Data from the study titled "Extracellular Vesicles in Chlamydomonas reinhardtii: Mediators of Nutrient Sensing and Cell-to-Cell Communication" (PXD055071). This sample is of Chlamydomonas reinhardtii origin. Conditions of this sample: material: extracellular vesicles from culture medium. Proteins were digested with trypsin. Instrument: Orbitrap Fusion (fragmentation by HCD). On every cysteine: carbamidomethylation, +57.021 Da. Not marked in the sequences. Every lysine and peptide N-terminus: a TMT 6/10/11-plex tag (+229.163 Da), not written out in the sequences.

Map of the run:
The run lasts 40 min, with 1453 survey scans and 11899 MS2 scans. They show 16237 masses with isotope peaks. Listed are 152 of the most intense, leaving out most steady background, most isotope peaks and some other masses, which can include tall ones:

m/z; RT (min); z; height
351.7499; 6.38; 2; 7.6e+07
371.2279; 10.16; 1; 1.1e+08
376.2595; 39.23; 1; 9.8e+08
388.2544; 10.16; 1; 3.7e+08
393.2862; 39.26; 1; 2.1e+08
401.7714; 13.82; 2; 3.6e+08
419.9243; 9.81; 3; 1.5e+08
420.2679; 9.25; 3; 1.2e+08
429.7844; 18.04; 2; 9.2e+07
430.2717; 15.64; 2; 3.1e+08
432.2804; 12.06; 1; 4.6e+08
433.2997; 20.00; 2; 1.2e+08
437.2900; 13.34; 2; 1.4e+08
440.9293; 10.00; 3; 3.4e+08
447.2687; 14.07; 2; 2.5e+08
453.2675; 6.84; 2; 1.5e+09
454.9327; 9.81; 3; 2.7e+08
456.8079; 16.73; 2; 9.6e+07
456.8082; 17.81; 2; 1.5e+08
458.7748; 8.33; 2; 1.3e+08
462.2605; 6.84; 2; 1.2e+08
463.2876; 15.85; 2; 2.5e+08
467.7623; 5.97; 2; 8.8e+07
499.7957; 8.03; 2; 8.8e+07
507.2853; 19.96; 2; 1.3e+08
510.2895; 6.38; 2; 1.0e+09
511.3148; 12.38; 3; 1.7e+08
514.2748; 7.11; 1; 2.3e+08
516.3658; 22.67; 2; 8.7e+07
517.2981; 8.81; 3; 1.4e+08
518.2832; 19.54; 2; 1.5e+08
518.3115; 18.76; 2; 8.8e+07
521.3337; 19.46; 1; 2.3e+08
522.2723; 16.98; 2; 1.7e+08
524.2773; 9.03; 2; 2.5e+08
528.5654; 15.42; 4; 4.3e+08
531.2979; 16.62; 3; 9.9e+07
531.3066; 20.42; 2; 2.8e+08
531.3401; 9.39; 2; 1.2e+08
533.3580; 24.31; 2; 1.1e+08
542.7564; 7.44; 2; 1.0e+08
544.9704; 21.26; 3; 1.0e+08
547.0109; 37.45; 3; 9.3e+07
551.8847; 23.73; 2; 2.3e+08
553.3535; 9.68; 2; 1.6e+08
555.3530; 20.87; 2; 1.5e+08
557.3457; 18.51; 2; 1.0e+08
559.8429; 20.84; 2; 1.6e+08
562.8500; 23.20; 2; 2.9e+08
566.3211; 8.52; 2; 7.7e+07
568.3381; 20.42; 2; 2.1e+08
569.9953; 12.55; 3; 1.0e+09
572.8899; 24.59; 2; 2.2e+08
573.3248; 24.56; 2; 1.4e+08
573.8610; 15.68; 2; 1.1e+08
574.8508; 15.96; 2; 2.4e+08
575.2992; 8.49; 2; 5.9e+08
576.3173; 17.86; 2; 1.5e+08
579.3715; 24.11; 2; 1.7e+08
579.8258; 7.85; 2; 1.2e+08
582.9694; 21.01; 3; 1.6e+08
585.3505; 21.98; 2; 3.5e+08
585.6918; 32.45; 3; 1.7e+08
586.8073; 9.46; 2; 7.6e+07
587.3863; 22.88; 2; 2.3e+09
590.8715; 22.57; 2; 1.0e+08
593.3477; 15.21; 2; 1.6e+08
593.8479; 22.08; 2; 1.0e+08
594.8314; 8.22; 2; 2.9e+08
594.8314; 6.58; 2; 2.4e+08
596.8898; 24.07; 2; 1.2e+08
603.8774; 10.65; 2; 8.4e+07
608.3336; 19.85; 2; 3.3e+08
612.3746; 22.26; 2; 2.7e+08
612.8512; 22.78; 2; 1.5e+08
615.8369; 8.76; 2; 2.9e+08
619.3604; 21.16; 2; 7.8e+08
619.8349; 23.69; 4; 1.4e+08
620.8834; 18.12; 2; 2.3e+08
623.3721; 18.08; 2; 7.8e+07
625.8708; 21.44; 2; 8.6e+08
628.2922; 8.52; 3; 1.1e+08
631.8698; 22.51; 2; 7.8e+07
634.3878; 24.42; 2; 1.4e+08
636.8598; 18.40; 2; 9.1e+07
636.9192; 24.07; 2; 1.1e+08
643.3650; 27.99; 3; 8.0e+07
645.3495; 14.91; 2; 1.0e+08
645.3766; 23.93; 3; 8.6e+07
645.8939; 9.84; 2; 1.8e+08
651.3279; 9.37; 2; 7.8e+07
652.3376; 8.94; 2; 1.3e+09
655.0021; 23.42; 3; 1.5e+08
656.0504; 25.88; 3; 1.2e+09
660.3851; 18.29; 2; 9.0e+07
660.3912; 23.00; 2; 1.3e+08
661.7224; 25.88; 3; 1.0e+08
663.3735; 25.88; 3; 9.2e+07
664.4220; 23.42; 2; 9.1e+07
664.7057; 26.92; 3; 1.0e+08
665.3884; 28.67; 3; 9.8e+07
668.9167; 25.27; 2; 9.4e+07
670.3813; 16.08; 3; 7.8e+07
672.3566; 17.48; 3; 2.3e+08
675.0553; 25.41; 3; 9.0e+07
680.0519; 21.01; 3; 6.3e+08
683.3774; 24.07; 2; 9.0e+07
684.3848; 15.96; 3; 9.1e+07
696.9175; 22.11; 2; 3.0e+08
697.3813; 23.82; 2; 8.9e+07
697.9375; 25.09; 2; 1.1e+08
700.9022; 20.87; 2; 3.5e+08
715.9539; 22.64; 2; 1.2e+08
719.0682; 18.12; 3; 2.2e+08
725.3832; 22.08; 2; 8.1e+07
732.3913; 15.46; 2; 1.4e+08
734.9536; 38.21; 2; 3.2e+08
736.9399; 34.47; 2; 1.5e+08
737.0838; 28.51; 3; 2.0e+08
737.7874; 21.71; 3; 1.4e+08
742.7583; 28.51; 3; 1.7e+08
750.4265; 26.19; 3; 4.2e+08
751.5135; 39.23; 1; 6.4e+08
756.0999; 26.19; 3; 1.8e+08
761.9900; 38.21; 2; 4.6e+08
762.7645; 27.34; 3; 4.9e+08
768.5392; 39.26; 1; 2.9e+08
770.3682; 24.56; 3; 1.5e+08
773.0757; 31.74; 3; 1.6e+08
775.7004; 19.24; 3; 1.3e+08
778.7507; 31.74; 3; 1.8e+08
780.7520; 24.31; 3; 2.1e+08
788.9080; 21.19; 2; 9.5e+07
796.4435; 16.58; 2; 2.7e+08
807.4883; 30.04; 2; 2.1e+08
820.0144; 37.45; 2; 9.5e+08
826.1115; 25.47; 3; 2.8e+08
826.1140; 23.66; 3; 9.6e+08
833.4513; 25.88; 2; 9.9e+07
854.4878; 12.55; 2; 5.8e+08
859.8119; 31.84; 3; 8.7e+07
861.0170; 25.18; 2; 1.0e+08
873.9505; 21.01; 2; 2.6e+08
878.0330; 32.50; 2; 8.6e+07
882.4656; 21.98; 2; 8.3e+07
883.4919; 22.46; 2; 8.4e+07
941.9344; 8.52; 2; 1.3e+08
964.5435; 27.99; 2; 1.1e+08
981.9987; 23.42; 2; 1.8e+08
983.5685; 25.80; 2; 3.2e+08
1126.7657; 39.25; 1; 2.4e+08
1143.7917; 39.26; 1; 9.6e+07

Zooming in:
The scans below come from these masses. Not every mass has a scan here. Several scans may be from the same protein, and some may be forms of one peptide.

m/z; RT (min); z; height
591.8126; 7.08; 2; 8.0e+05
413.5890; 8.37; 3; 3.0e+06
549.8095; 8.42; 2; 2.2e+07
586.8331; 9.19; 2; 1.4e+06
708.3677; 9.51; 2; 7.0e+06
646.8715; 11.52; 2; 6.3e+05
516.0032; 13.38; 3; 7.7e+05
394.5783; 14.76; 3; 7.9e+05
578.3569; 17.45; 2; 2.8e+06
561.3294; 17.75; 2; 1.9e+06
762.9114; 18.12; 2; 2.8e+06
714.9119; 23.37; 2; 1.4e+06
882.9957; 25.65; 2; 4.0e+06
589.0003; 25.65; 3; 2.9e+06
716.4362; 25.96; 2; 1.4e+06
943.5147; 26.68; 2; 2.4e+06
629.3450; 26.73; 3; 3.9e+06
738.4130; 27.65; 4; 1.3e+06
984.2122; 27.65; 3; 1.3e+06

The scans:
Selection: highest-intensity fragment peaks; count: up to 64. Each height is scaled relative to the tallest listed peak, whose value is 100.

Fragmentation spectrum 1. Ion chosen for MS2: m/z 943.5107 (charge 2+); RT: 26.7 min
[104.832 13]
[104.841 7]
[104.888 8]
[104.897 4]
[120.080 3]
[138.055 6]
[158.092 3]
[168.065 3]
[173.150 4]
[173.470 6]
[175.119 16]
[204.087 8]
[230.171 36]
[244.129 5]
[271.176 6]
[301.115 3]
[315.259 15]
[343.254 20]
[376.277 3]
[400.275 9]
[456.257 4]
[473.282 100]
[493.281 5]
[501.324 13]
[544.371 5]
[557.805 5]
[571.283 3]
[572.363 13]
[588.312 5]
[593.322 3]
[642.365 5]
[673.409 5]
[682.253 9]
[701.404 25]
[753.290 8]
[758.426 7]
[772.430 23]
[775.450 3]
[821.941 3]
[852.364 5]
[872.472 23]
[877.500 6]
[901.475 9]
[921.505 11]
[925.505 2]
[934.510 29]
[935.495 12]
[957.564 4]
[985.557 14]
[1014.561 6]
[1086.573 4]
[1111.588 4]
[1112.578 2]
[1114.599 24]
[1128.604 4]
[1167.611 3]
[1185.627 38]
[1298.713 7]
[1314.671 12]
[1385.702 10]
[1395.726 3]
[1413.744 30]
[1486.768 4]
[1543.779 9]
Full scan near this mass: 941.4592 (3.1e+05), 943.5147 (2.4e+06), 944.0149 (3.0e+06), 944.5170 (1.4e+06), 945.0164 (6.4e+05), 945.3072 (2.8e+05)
Call: LGTAEGNIEALDGQLR (99%)
From: EF-hand domain-containing protein (CHLRE_17g718900v5, A0A2K3CQ62)
Marked peaks: 158.092 is y1-NH3 | 175.119 is y1 | 230.171 is tag ion | 271.176 is y2-NH3 | 301.115 is int EGN | 315.259 is a1 | 343.254 is b1 | 400.275 is b2 | 456.257 is y4-NH3 | 473.282 is y4 | 501.324 is b3 | 544.371 is a4 | 571.283 is y5-NH3 | 572.363 is b4 | 588.312 is y5 | 593.322 is y11++ | 673.409 is a5 | 701.404 is b5 | 758.426 is b6 | 772.430 is y7 | 872.472 is b7 | 901.475 is y8 | 934.510 is p-H2O++ | 957.564 is a8 | 985.557 is b8 | 1014.561 is y9 | 1111.588 is y10-NH3 | 1114.599 is b9 | 1128.604 is y10 | 1167.611 is b10-H2O | 1185.627 is b10 | 1298.713 is b11 | 1314.671 is y12 | 1385.702 is y13 | 1395.726 is b12-H2O | 1413.744 is b12 | 1486.768 is y14 | 1543.779 is y15

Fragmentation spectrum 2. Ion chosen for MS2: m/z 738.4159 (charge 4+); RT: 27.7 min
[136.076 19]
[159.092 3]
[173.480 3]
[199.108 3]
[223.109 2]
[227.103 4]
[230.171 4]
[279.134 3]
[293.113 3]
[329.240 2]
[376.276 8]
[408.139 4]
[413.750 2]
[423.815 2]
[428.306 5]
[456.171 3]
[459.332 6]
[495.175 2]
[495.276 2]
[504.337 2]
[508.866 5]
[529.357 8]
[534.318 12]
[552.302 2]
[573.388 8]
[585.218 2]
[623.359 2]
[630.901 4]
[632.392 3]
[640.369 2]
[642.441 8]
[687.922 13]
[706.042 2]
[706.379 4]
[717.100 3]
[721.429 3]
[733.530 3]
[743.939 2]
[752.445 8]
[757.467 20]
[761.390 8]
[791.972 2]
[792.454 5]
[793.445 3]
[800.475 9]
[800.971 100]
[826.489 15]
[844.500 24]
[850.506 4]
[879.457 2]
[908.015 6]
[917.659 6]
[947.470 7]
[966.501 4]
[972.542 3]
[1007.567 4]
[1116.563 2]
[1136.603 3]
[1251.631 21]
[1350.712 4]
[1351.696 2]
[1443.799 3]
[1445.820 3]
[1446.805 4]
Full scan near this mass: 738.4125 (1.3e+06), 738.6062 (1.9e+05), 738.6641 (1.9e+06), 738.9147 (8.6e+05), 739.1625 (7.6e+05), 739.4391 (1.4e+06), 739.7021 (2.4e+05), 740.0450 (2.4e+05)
Call: VVTIDSYEDVPENDEVALKK (99%)
From: Uncharacterized protein (CHLRE_09g407700v5, A0A2K3DFE4)
Marked peaks: 136.076 is immonium Y | 199.108 is int PE-CO | 227.103 is int PE | 230.171 is tag ion | 293.113 is int YE | 329.240 is b1 | 376.276 is y1 | 408.139 is int YED | 423.815 is y3++ | 428.306 is b2 | 456.171 is int PEND | 459.332 is y4++ | 495.175 is int DSYE | 508.866 is y5++ | 529.357 is b3 | 534.318 is y10+++ | 573.388 is y6++ | 585.218 is int PENDE | 630.901 is y7++ | 642.441 is b4 | 687.922 is y8++ | 733.530 is y2 | 743.939 is y9-NH3++ | 752.445 is y9++ | 757.467 is b5 | 791.972 is y10-H2O++ | 792.454 is y10-NH3++ | 800.971 is y10++ | 826.489 is b6-H2O | 844.500 is b6 | 850.506 is y11++ | 908.015 is y12++ | 917.659 is y4 | 972.542 is y13++ | 1007.567 is b7 | 1136.603 is b8 | 1251.631 is b9 | 1350.712 is b10

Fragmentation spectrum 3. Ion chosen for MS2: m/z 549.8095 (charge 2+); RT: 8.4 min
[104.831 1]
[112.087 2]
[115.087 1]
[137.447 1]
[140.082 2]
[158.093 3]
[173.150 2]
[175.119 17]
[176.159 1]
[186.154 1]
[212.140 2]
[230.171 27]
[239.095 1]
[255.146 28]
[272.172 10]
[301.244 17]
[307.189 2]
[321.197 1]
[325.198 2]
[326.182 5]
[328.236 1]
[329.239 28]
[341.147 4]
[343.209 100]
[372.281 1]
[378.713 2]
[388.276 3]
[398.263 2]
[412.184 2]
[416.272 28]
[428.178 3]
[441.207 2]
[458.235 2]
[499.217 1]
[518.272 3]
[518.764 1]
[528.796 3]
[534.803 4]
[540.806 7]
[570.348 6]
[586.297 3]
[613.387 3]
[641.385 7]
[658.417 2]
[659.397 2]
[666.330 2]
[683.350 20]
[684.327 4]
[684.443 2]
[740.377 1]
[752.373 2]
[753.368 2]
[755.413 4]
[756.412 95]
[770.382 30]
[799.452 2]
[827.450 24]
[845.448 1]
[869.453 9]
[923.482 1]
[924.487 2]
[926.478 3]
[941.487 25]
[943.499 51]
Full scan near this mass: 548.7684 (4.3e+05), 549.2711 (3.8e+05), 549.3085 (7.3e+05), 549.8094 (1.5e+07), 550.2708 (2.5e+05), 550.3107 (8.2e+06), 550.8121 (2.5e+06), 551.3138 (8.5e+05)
Call: VSPGADAPR (99%)
From: EF-hand domain-containing protein (CHLRE_17g718900v5, A0A2K3CQ62)
Marked peaks: 112.087 is immonium R-NH3 | 158.093 is y1-NH3 | 175.119 is y1 | 230.171 is tag ion | 255.146 is y2-NH3 | 272.172 is y2 | 301.244 is a1 | 325.198 is y3-H2O | 326.182 is y3-NH3 | 329.239 is b1 | 341.147 is int PGAD | 343.209 is y3 | 388.276 is a2 | 398.263 is b2-H2O | 412.184 is int PGADA | 416.272 is b2 | 441.207 is y4-NH3 | 458.235 is y4 | 540.806 is p-H2O++ | 570.348 is b4 | 586.297 is y6 | 613.387 is a5 | 641.385 is b5 | 683.350 is y7 | 752.373 is y8-H2O | 756.412 is b6 | 770.382 is y8 | 799.452 is a7 | 827.450 is b7

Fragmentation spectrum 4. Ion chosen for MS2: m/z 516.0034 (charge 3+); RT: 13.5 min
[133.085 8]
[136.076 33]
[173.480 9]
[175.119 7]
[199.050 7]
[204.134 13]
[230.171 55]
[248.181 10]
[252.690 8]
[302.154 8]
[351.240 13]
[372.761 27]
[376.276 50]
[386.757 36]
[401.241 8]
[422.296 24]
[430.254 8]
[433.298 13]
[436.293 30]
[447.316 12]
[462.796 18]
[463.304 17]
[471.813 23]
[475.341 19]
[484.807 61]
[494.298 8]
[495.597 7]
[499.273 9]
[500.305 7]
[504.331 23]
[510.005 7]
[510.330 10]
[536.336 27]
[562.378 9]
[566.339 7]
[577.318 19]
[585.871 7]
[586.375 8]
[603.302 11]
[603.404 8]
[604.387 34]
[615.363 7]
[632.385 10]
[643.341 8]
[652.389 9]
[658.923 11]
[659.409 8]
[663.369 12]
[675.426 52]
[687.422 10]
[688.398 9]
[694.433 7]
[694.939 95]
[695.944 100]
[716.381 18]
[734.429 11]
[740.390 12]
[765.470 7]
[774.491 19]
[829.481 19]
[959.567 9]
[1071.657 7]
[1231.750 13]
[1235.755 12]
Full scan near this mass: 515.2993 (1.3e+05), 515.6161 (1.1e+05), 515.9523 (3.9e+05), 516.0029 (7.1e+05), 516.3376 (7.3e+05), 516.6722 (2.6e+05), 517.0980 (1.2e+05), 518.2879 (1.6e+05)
Call: KNAVAEVK (99%)
From: Uncharacterized protein (CHLRE_09g407700v5, A0A2K3DFE4)
Marked peaks: 230.171 is tag ion | 351.240 is b2++ | 376.276 is y1 | 386.757 is b3++ | 436.293 is b4++ | 463.304 is b5-NH3++ | 471.813 is b5++ | 475.341 is y2 | 510.005 is p-H2O+++ | 510.330 is p-NH3+++ | 536.336 is b6++ | 585.871 is b7++ | 586.375 is y3-H2O | 604.387 is y3 | 675.426 is y4 | 774.491 is y5 | 959.567 is y7 | 1071.657 is b6

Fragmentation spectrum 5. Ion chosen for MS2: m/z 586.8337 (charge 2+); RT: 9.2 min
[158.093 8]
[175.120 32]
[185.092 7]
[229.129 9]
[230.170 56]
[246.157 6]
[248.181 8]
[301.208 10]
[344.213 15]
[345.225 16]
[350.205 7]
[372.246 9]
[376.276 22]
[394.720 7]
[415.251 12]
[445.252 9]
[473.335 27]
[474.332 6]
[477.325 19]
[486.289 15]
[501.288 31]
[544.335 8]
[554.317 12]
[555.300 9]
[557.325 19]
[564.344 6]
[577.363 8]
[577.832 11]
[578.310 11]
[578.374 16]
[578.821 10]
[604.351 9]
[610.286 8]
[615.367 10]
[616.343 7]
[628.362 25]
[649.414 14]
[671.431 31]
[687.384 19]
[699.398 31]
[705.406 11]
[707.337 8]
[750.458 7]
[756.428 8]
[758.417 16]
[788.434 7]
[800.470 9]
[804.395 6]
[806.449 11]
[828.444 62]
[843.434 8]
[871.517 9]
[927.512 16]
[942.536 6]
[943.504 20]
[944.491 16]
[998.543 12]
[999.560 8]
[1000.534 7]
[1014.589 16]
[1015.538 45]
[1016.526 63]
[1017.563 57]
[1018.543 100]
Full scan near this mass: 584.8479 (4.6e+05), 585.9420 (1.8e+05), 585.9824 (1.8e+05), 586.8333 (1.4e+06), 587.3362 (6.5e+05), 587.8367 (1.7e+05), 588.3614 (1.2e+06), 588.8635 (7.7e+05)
Call: NAAAAAEVAR (99%)
From: Uncharacterized protein (CHLRE_07g332300v5, A0A2K3DJX6)
Marked peaks: 158.093 is y1-NH3 | 175.120 is y1 | 229.129 is y2-NH3 | 230.170 is tag ion | 246.157 is y2 | 344.213 is b1 | 345.225 is y3 | 415.251 is b2 | 486.289 is b3 | 557.325 is b4 | 577.832 is p-H2O++ | 616.343 is y6 | 628.362 is b5 | 687.384 is y7 | 699.398 is b6 | 758.417 is y8 | 828.444 is b7 | 927.512 is b8 | 998.543 is b9

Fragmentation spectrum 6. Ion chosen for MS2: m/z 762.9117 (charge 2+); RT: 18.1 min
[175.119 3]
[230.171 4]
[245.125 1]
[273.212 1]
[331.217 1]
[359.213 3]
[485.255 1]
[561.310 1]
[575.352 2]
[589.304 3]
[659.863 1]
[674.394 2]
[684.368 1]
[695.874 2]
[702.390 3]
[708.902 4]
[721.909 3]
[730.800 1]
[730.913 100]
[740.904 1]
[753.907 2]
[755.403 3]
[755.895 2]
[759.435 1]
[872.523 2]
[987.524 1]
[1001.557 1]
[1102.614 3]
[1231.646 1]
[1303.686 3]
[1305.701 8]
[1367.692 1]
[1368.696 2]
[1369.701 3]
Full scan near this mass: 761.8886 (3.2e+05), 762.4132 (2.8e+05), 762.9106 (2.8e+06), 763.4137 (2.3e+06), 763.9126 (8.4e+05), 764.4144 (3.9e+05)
Call: ETELM[+15.9949]TTLVSR (90%)
From: EF-hand domain-containing protein (CHLRE_17g718900v5, A0A2K3CQ62)
Marked peaks: 175.119 is y1 | 230.171 is tag ion | 245.125 is y2-NH3 | 331.217 is a1 | 359.213 is b1 | 561.310 is a3 | 575.352 is y5 | 589.304 is b3 | 674.394 is a4 | 702.390 is b4 | 730.913 is p-CH4SO++ | 753.907 is p-H2O++ | 759.435 is y7-CH4SO | 872.523 is y8-CH4SO | 987.524 is b7-CH4SO | 1001.557 is y9-CH4SO | 1102.614 is y10-CH4SO

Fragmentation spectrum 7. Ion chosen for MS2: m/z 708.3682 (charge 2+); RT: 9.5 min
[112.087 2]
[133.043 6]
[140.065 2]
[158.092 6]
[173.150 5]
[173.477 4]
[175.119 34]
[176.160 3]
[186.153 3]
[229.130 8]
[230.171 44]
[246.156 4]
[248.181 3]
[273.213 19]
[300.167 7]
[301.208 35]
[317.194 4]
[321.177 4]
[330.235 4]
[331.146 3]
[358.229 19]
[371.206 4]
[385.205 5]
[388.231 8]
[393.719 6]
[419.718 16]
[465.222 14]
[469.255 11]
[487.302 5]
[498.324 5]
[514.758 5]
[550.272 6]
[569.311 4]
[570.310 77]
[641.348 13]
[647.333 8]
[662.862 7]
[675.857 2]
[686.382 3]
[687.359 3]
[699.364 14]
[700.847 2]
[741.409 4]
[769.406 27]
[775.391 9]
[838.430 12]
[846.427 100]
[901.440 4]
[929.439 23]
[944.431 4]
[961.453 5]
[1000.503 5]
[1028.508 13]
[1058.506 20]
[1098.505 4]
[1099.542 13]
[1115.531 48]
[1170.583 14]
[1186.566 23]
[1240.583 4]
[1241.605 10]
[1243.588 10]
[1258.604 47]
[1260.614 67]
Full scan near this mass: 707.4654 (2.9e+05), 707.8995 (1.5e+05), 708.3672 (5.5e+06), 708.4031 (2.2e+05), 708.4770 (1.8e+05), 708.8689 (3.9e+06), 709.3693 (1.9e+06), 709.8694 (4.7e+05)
Call: AGPDAQCVAAAR (99%)
From: Importin subunit alpha (CHLRE_02g094350v5, A0A2K3E1G3)
Marked peaks: 112.087 is immonium R-NH3 | 133.043 is immonium C(cam) | 158.092 is y1-NH3 | 175.119 is y1 | 229.130 is y2-NH3 | 230.171 is tag ion | 246.156 is y2 | 273.213 is a1 | 300.167 is y3-NH3 | 301.208 is b1 | 317.194 is y3 | 330.235 is a2 | 331.146 is int CVA | 358.229 is b2 | 371.206 is y4-NH3 | 388.231 is y4 | 487.302 is y5 | 570.310 is b4 | 641.348 is b5 | 647.333 is y6 | 699.364 is p-H2O++ | 741.409 is a6 | 769.406 is b6 | 775.391 is y7 | 846.427 is y8 | 901.440 is a7 | 929.439 is b7 | 944.431 is y9-NH3 | 961.453 is y9 | 1028.508 is b8 | 1058.506 is y10 | 1098.505 is y11-NH3 | 1099.542 is b9 | 1115.531 is y11 | 1170.583 is b10

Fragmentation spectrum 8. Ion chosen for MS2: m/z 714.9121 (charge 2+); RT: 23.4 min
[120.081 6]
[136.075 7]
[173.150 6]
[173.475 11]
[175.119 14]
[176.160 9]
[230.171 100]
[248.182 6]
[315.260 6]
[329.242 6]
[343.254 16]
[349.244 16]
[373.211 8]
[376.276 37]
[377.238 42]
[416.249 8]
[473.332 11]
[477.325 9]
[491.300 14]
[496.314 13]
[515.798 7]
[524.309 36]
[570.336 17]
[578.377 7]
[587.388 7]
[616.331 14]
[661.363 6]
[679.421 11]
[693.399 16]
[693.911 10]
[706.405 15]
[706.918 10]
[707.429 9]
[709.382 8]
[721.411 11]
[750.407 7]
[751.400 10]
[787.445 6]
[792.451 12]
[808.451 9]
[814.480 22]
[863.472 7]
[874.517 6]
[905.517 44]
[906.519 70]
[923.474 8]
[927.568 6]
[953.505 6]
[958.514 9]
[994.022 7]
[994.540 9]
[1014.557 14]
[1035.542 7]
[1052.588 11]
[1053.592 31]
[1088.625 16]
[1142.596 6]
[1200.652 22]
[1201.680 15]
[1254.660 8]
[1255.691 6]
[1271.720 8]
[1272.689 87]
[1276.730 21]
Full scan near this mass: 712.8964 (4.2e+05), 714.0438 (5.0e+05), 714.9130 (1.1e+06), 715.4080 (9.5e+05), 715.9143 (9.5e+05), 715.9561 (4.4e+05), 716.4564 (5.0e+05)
Call: FFPETTTK (99%)
From: Peptidyl serine alpha-galactosyltransferase (SGT1, H3JU05)
Marked peaks: 120.081 is immonium F | 230.171 is tag ion | 349.244 is a1 | 376.276 is y1 | 377.238 is b1 | 477.325 is y2 | 496.314 is a2 | 524.309 is b2 | 578.377 is y3 | 679.421 is y4 | 706.405 is p-NH3++ | 750.407 is b4 | 905.517 is y6 | 1035.542 is b7-H2O | 1052.588 is y7

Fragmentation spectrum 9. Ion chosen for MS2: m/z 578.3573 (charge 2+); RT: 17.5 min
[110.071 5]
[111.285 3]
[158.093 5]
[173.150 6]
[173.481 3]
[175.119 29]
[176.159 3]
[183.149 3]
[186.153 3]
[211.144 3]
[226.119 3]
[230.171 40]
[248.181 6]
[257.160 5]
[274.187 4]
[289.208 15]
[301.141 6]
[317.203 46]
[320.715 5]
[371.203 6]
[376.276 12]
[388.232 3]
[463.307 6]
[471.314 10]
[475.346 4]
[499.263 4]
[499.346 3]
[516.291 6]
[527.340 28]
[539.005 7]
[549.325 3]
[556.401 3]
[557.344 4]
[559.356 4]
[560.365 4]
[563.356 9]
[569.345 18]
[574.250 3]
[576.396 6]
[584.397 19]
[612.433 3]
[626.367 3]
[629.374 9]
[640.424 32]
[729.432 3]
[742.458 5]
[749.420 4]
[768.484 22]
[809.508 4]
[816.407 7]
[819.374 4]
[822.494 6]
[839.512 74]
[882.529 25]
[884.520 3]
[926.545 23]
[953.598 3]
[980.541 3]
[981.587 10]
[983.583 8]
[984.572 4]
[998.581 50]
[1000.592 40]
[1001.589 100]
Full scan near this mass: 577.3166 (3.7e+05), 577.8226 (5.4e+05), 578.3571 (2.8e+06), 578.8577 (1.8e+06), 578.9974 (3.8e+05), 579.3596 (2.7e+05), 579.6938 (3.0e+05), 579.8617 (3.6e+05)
Call: SPLLQNVR (99%)
From: Tectonic-1-3 N-terminal domain-containing protein (CHLRE_03g181450v5, A0A2K3DXR6)
Marked peaks: 158.093 is y1-NH3 | 175.119 is y1 | 183.149 is int PL-CO | 211.144 is int PL | 230.171 is tag ion | 257.160 is y2-NH3 | 274.187 is y2 | 289.208 is a1 | 317.203 is b1 | 371.203 is y3-NH3 | 388.232 is y3 | 499.263 is y4-NH3 | 499.346 is a3 | 516.291 is y4 | 527.340 is b3 | 612.433 is a4 | 629.374 is y5 | 640.424 is b4 | 742.458 is y6 | 768.484 is b5 | 839.512 is y7 | 882.529 is b6 | 953.598 is a7 | 981.587 is b7

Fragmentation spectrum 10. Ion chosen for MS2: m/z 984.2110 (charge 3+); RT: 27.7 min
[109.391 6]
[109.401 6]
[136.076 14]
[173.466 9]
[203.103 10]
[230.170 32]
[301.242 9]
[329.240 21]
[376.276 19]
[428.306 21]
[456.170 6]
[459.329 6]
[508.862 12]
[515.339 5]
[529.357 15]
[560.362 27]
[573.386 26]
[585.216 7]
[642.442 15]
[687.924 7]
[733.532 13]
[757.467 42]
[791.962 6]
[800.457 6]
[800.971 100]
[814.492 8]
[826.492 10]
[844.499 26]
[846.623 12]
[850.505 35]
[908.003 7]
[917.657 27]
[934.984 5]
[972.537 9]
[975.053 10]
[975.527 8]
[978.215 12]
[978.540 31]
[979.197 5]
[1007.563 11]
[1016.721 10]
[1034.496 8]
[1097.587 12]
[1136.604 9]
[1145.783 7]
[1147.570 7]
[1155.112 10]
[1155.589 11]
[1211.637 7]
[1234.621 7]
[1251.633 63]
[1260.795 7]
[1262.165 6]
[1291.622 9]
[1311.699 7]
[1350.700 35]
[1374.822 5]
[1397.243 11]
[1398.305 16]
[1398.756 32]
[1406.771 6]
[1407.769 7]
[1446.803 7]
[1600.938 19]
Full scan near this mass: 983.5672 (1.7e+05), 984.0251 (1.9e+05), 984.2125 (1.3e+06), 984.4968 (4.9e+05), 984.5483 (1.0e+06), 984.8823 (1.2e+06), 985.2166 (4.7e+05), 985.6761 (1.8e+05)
Same neutral mass as scan 2, in a different charge state and at about the same time. Shared peaks include scan 2's y4, y4++, y5++, y6++, y8++, y10++, y11++ and y13++.
Call: VVTIDSYEDVPENDEVALKK (99%)
From: Uncharacterized protein (CHLRE_09g407700v5, A0A2K3DFE4)
Marked peaks: 136.076 is immonium Y | 230.170 is tag ion | 301.242 is a1 | 329.240 is b1 | 376.276 is y1 | 428.306 is b2 | 456.170 is int PEND | 459.329 is y4++ | 508.862 is y5++ | 529.357 is b3 | 573.386 is y6++ | 585.216 is int PENDE | 642.442 is b4 | 687.924 is y8++ | 733.532 is y2 | 757.467 is b5 | 791.962 is y10-H2O++ | 800.971 is y10++ | 826.492 is b6-H2O | 844.499 is b6 | 846.623 is y3 | 850.505 is y11++ | 917.657 is y4 | 972.537 is y13++ | 978.215 is p-H2O+++ | 978.540 is p-NH3+++ | 1007.563 is b7 | 1016.721 is y5 | 1097.587 is y15++ | 1136.604 is b8 | 1145.783 is y6 | 1155.112 is y16++ | 1211.637 is y17++ | 1251.633 is b9 | 1260.795 is y7 | 1262.165 is y18++ | 1311.699 is y19++ | 1350.700 is b10 | 1374.822 is y8 | 1600.938 is y10

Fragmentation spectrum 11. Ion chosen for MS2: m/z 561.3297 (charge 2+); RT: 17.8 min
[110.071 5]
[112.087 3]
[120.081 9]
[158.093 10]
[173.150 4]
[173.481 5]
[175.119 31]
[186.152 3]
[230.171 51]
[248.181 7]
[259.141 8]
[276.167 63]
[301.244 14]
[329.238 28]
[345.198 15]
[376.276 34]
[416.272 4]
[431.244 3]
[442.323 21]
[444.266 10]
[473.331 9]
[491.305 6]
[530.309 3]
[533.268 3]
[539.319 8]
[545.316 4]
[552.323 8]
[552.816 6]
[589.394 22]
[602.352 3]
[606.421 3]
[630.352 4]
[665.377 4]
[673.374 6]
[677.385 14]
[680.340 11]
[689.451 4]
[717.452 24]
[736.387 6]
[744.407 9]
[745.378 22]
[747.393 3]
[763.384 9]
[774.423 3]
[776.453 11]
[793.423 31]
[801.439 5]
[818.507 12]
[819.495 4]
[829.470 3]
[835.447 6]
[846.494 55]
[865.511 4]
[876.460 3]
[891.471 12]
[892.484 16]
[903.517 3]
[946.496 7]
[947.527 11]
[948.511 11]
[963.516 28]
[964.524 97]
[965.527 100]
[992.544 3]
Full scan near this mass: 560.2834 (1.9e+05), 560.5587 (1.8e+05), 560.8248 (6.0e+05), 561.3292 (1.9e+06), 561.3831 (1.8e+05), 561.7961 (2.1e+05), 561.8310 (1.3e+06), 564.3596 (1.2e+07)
Call: VIFQETR (99%)
From: Uncharacterized protein (CHLRE_17g704550v5, A8IPU0)
Marked peaks: 112.087 is immonium R-NH3 | 120.081 is immonium F | 158.093 is y1-NH3 | 175.119 is y1 | 230.171 is tag ion | 259.141 is y2-NH3 | 276.167 is y2 | 301.244 is a1 | 329.238 is b1 | 442.323 is b2 | 533.268 is y4 | 552.323 is p-H2O++ | 552.816 is p-NH3++ | 589.394 is b3 | 680.340 is y5 | 689.451 is a4 | 717.452 is b4 | 793.423 is y6 | 829.470 is b5-NH3 | 846.494 is b5

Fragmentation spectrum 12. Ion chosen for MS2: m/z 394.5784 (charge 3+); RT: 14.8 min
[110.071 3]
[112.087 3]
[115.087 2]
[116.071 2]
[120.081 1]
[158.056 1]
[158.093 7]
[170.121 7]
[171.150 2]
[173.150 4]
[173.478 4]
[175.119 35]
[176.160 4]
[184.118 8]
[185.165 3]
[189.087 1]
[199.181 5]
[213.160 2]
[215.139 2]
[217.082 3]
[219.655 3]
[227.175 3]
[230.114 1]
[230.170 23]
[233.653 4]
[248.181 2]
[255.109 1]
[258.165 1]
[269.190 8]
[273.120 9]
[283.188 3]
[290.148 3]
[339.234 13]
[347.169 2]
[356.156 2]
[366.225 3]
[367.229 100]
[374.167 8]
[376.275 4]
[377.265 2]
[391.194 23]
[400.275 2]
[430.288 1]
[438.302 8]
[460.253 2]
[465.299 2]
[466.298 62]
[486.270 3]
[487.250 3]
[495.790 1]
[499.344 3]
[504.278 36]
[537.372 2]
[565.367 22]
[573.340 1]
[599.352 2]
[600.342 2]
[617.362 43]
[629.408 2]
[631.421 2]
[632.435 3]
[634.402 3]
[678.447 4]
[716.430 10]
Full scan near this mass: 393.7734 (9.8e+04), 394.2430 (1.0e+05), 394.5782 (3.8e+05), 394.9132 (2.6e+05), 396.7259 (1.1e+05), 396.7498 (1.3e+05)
Call: HVVLLTDR (99%)
From: Uncharacterized protein (CHLRE_03g211745v5, A0A2K3DZZ3)
Marked peaks: 110.071 is immonium H | 112.087 is immonium R-NH3 | 158.093 is y1-NH3 | 175.119 is y1 | 184.118 is b1++ | 185.165 is int VL-CO | 189.087 is int TD-CO | 199.181 is int LL-CO | 213.160 is int VL | 215.139 is int LT | 217.082 is int TD | 227.175 is int LL | 230.170 is tag ion | 233.653 is b2++ | 273.120 is y2-NH3 | 283.188 is b3++ | 290.148 is y2 | 339.234 is a1 | 367.229 is b1 | 374.167 is y3-NH3 | 391.194 is y3 | 438.302 is a2 | 466.298 is b2 | 486.270 is y4-H2O | 487.250 is y4-NH3 | 504.278 is y4 | 537.372 is a3 | 565.367 is b3 | 599.352 is y5-H2O | 617.362 is y5 | 678.447 is b4 | 716.430 is y6

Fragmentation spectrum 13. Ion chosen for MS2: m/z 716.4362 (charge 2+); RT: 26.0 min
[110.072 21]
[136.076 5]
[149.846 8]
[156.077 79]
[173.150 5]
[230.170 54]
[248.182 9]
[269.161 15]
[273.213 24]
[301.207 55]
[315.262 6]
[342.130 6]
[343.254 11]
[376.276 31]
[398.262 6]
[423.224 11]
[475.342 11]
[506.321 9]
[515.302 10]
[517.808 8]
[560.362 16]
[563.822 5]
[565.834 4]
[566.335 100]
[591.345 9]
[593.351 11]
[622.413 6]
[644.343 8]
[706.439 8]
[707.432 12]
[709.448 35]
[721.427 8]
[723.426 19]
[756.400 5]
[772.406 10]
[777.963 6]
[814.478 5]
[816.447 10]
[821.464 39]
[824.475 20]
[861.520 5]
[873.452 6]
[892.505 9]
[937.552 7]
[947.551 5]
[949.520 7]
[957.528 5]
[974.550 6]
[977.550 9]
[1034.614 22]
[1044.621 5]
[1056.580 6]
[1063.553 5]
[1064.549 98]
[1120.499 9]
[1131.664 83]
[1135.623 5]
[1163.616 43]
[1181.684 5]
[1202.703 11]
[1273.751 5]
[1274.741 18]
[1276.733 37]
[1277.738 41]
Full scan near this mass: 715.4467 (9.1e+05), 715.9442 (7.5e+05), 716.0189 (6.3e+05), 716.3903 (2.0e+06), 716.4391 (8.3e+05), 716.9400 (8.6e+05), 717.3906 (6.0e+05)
Call: APPIDSFVK (99%)
From: Uncharacterized protein (CHLRE_07g332300v5, A0A2K3DJX6)
Marked peaks: 230.170 is tag ion | 273.213 is a1 | 301.207 is b1 | 376.276 is y1 | 398.262 is b2 | 423.224 is int PPID | 475.342 is y2 | 517.808 is y7++ | 566.335 is y8++ | 622.413 is y3 | 707.432 is p-H2O++ | 709.448 is y4 | 723.426 is b5 | 824.475 is y5 | 937.552 is y6 | 957.528 is b7 | 1034.614 is y7 | 1131.664 is y8

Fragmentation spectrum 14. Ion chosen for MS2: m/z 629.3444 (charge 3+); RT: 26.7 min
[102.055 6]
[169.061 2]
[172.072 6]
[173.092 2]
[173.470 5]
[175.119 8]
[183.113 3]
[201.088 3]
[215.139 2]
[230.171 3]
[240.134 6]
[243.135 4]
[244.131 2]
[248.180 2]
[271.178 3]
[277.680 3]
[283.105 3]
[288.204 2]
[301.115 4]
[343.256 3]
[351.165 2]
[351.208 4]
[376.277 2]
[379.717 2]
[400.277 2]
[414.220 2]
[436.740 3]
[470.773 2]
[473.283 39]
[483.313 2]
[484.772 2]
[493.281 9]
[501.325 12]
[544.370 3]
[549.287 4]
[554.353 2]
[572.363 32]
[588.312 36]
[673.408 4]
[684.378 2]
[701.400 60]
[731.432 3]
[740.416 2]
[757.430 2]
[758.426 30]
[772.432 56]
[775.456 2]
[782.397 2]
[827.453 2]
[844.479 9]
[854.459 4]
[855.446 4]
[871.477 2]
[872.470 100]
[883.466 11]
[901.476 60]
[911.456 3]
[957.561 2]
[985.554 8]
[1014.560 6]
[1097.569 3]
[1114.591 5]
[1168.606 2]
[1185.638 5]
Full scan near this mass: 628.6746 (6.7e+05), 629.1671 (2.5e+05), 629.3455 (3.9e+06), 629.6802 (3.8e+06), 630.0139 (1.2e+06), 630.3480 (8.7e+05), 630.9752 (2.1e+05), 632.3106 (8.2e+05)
The same neutral mass as scan 1, at another charge and at about the same time. Shared peaks include that scan's b9, b10, y1, y4, y5, y7, y8 and y9.
Call: LGTAEGNIEALDGQLR (99%)
From: EF-hand domain-containing protein (CHLRE_17g718900v5, A0A2K3CQ62)
Marked peaks: 102.055 is immonium E | 172.072 is int GN | 173.092 is int TA | 175.119 is y1 | 201.088 is int AE | 215.139 is int IE-CO | 230.171 is tag ion | 243.135 is int IE | 271.178 is y2-NH3 | 283.105 is int EGN-H2O | 288.204 is y2 | 301.115 is int EGN | 343.256 is b1 | 400.277 is b2 | 473.283 is y4 | 483.313 is b3-H2O | 501.325 is b3 | 544.370 is a4 | 554.353 is b4-H2O | 572.363 is b4 | 588.312 is y5 | 673.408 is a5 | 701.400 is b5 | 740.416 is b6-H2O | 758.426 is b6 | 772.432 is y7 | 844.479 is a7 | 854.459 is b7-H2O | 855.446 is b7-NH3 | 872.470 is b7 | 883.466 is y8-H2O | 901.476 is y8 | 957.561 is a8 | 985.554 is b8 | 1014.560 is y9 | 1097.569 is b9-NH3 | 1114.591 is b9 | 1168.606 is b10-NH3 | 1185.638 is b10

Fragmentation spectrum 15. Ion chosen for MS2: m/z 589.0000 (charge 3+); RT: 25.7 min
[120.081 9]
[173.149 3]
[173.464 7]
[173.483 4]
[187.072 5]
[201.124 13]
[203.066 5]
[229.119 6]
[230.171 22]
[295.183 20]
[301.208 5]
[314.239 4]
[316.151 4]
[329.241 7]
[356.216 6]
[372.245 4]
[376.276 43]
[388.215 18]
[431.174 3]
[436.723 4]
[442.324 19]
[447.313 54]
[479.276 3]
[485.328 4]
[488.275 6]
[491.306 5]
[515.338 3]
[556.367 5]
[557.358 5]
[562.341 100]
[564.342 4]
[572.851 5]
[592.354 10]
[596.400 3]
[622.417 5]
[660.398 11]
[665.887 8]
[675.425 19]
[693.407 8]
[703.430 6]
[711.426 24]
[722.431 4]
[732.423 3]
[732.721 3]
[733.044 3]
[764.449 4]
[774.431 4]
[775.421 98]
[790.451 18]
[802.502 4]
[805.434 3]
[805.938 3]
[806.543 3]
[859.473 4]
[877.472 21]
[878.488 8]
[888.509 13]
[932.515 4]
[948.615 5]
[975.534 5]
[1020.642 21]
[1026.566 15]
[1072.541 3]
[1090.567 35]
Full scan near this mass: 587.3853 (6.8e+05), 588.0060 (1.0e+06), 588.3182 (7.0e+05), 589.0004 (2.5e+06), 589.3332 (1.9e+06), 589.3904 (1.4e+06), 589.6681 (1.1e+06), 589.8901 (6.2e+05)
Call: VIM[+15.9949]ADISDIDAK (99%)
From: EF-hand domain-containing protein (CHLRE_17g718900v5, A0A2K3CQ62)
Marked peaks: 187.072 is int AD | 201.124 is int IS | 203.066 is int SD | 229.119 is int DI | 230.171 is tag ion | 316.151 is int DIS | 329.241 is b1 | 376.276 is y1 | 431.174 is int DISD | 442.324 is b2 | 447.313 is y2 | 562.341 is y3 | 596.400 is b4-CH4SO | 660.398 is b4 | 675.425 is y4 | 711.426 is b5-CH4SO | 775.421 is b5 | 790.451 is y5 | 859.473 is y6-H2O | 888.509 is b6 | 975.534 is b7 | 1026.566 is b8-CH4SO | 1090.567 is b8

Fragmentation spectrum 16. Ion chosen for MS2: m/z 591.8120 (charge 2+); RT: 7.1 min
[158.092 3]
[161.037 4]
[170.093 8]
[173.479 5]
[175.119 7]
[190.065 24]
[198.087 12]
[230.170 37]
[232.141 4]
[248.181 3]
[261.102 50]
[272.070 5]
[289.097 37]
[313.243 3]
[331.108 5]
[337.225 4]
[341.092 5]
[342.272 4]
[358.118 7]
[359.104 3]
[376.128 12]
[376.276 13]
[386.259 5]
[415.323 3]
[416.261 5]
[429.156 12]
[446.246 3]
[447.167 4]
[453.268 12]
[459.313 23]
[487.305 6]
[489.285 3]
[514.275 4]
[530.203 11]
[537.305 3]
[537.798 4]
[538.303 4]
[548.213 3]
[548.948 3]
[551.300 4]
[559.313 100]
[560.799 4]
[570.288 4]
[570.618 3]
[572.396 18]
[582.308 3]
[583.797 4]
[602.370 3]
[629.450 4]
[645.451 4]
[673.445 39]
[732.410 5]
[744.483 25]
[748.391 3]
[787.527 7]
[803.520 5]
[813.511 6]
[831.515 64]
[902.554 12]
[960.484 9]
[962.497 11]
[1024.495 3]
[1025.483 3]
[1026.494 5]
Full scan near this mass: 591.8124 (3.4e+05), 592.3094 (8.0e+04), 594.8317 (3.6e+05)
Call: none found

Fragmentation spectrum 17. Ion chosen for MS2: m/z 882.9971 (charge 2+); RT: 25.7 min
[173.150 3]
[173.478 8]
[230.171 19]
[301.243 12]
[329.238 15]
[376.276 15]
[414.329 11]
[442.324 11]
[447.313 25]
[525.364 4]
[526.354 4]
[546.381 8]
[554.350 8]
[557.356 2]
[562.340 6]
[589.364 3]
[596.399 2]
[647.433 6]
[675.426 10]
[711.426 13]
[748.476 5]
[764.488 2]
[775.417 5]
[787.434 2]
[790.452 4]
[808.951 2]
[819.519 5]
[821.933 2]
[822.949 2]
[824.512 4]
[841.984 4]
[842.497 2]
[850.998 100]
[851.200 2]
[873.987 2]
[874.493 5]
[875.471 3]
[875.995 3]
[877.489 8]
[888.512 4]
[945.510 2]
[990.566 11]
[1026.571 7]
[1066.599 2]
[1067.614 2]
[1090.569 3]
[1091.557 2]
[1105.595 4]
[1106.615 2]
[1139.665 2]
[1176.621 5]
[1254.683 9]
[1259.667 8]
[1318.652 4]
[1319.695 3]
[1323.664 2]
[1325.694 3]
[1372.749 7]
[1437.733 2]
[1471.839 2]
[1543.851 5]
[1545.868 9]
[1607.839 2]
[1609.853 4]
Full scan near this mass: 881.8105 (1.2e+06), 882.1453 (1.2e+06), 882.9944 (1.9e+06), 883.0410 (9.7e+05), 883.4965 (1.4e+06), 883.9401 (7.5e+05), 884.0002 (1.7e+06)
Same neutral mass as scan 15, at another charge and at about the same time. Shared peaks include that scan's b5, b6, b8, y1, y2, y3, y4 and y5.
Call: VIM[+15.9949]ADISDIDAK (99%)
From: EF-hand domain-containing protein (CHLRE_17g718900v5, A0A2K3CQ62)
Marked peaks: 230.171 is tag ion | 301.243 is a1 | 329.238 is b1 | 376.276 is y1 | 414.329 is a2 | 442.324 is b2 | 447.313 is y2 | 525.364 is b3-CH4SO | 562.340 is y3 | 589.364 is b3 | 596.399 is b4-CH4SO | 675.426 is y4 | 711.426 is b5-CH4SO | 775.417 is b5 | 790.452 is y5 | 824.512 is b6-CH4SO | 850.998 is p-CH4SO++ | 873.987 is p-H2O++ | 874.493 is p-NH3++ | 877.489 is y6 | 888.512 is b6 | 990.566 is y7 | 1026.571 is b8-CH4SO | 1090.569 is b8 | 1105.595 is y8 | 1176.621 is y9 | 1254.683 is b10-CH4SO | 1259.667 is y10-CH4SO | 1323.664 is y10 | 1372.749 is y11-CH4SO

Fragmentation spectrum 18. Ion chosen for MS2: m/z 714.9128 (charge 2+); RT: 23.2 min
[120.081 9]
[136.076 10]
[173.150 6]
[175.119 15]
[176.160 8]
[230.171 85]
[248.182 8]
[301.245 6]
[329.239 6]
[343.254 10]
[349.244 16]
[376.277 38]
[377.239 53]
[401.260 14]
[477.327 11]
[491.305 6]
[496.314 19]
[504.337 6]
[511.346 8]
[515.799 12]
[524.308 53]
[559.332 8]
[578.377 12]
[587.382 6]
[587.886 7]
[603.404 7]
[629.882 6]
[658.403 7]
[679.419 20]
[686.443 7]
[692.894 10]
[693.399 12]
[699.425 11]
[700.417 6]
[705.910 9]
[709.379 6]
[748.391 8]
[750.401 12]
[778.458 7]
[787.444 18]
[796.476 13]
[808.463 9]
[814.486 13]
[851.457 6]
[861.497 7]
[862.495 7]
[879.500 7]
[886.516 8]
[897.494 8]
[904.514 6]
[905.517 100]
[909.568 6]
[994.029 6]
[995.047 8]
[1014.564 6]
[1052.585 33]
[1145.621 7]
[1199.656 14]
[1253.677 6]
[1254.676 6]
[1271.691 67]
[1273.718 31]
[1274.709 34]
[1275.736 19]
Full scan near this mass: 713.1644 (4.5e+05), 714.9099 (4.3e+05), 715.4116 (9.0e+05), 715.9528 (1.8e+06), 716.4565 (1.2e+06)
Same precursor as scan 8 and at about the same time. Recurring here: scan 8's b2, b4, y1, y2, y3, y4, y6 and y7.
Call: FFPETTTK (99%)
From: Peptidyl serine alpha-galactosyltransferase (SGT1, H3JU05)
Marked peaks: 120.081 is immonium F | 230.171 is tag ion | 349.244 is a1 | 376.277 is y1 | 377.239 is b1 | 477.327 is y2 | 496.314 is a2 | 524.308 is b2 | 578.377 is y3 | 679.419 is y4 | 705.910 is p-H2O++ | 750.401 is b4 | 808.463 is y5 | 851.457 is b5 | 905.517 is y6 | 1052.585 is y7

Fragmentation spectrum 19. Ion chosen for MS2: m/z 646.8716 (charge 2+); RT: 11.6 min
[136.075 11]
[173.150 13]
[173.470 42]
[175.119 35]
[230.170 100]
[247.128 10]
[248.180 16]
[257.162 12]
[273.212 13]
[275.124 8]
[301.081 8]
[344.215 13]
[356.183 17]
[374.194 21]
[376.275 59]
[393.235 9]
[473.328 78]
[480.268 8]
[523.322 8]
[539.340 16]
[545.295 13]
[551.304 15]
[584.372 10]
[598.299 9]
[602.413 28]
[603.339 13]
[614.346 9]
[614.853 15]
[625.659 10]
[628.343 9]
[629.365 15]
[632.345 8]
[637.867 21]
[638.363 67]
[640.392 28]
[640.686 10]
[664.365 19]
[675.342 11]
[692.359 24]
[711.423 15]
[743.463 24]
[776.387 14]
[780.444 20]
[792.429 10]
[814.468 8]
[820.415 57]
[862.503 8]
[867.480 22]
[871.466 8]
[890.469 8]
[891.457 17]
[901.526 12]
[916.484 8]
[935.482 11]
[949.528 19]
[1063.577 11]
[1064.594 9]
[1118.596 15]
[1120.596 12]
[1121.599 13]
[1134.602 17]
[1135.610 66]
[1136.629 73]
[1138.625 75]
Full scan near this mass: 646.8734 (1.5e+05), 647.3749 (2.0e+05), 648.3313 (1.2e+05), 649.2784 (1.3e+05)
Call: NSNFQPK (99%)
From: Uncharacterized protein (CHLRE_07g332300v5, A0A2K3DJX6)
Marked peaks: 230.170 is tag ion | 344.215 is b1 | 376.275 is y1 | 473.328 is y2 | 545.295 is b3 | 637.867 is p-H2O++ | 638.363 is p-NH3++ | 664.365 is a4 | 675.342 is b4-NH3 | 692.359 is b4 | 820.415 is b5 | 862.503 is y5 | 949.528 is y6

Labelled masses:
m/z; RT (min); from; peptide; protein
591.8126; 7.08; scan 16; no label; -
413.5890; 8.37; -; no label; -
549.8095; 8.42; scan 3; VSPGADAPR; EF-hand domain-containing protein (A0A2K3CQ62)
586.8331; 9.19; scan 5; NAAAAAEVAR; Uncharacterized protein (A0A2K3DJX6)
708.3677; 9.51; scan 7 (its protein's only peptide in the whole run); AGPDAQCVAAAR; Importin subunit alpha (A0A2K3E1G3) (rests on one peptide)
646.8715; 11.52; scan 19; NSNFQPK; Uncharacterized protein (A0A2K3DJX6)
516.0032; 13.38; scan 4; KNAVAEVK; Uncharacterized protein (A0A2K3DFE4)
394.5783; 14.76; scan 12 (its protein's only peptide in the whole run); HVVLLTDR; Uncharacterized protein (A0A2K3DZZ3) (rests on one peptide)
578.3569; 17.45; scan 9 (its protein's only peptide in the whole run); SPLLQNVR; Tectonic-1-3 N-terminal domain-containing protein (A0A2K3DXR6) (rests on one peptide)
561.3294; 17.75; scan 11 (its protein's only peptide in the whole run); VIFQETR; Uncharacterized protein (A8IPU0) (rests on one peptide)
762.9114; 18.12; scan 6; ETELM[+15.9949]TTLVSR; EF-hand domain-containing protein (A0A2K3CQ62)
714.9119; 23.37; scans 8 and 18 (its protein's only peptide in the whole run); FFPETTTK; SGT1 (rests on one peptide)
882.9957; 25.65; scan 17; VIM[+15.9949]ADISDIDAK; EF-hand domain-containing protein (A0A2K3CQ62)
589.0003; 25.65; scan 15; VIM[+15.9949]ADISDIDAK; EF-hand domain-containing protein (A0A2K3CQ62)
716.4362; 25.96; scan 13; APPIDSFVK; Uncharacterized protein (A0A2K3DJX6)
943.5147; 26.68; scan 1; LGTAEGNIEALDGQLR; EF-hand domain-containing protein (A0A2K3CQ62)
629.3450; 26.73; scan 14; LGTAEGNIEALDGQLR; EF-hand domain-containing protein (A0A2K3CQ62)
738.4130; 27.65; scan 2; VVTIDSYEDVPENDEVALKK; Uncharacterized protein (A0A2K3DFE4)
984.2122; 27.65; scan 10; VVTIDSYEDVPENDEVALKK; Uncharacterized protein (A0A2K3DFE4)

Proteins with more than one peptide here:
- Scans 1, 3, 6, 14, 15 and 17: 4 peptides of EF-hand domain-containing protein (CHLRE_17g718900v5, A0A2K3CQ62). These scans cover residues 482-490, 566-592 and 731-742 of its 1155 residues.
- Scans 2, 4 and 10: 2 peptides of Uncharacterized protein (CHLRE_09g407700v5, A0A2K3DFE4). These scans cover residues 143-150 and 239-258 of its 501 residues.
- Scans 5, 13 and 19: 3 peptides of Uncharacterized protein (CHLRE_07g332300v5, A0A2K3DJX6). These scans cover residues 211-219, 275-281 and 864-873 of its 1176 residues.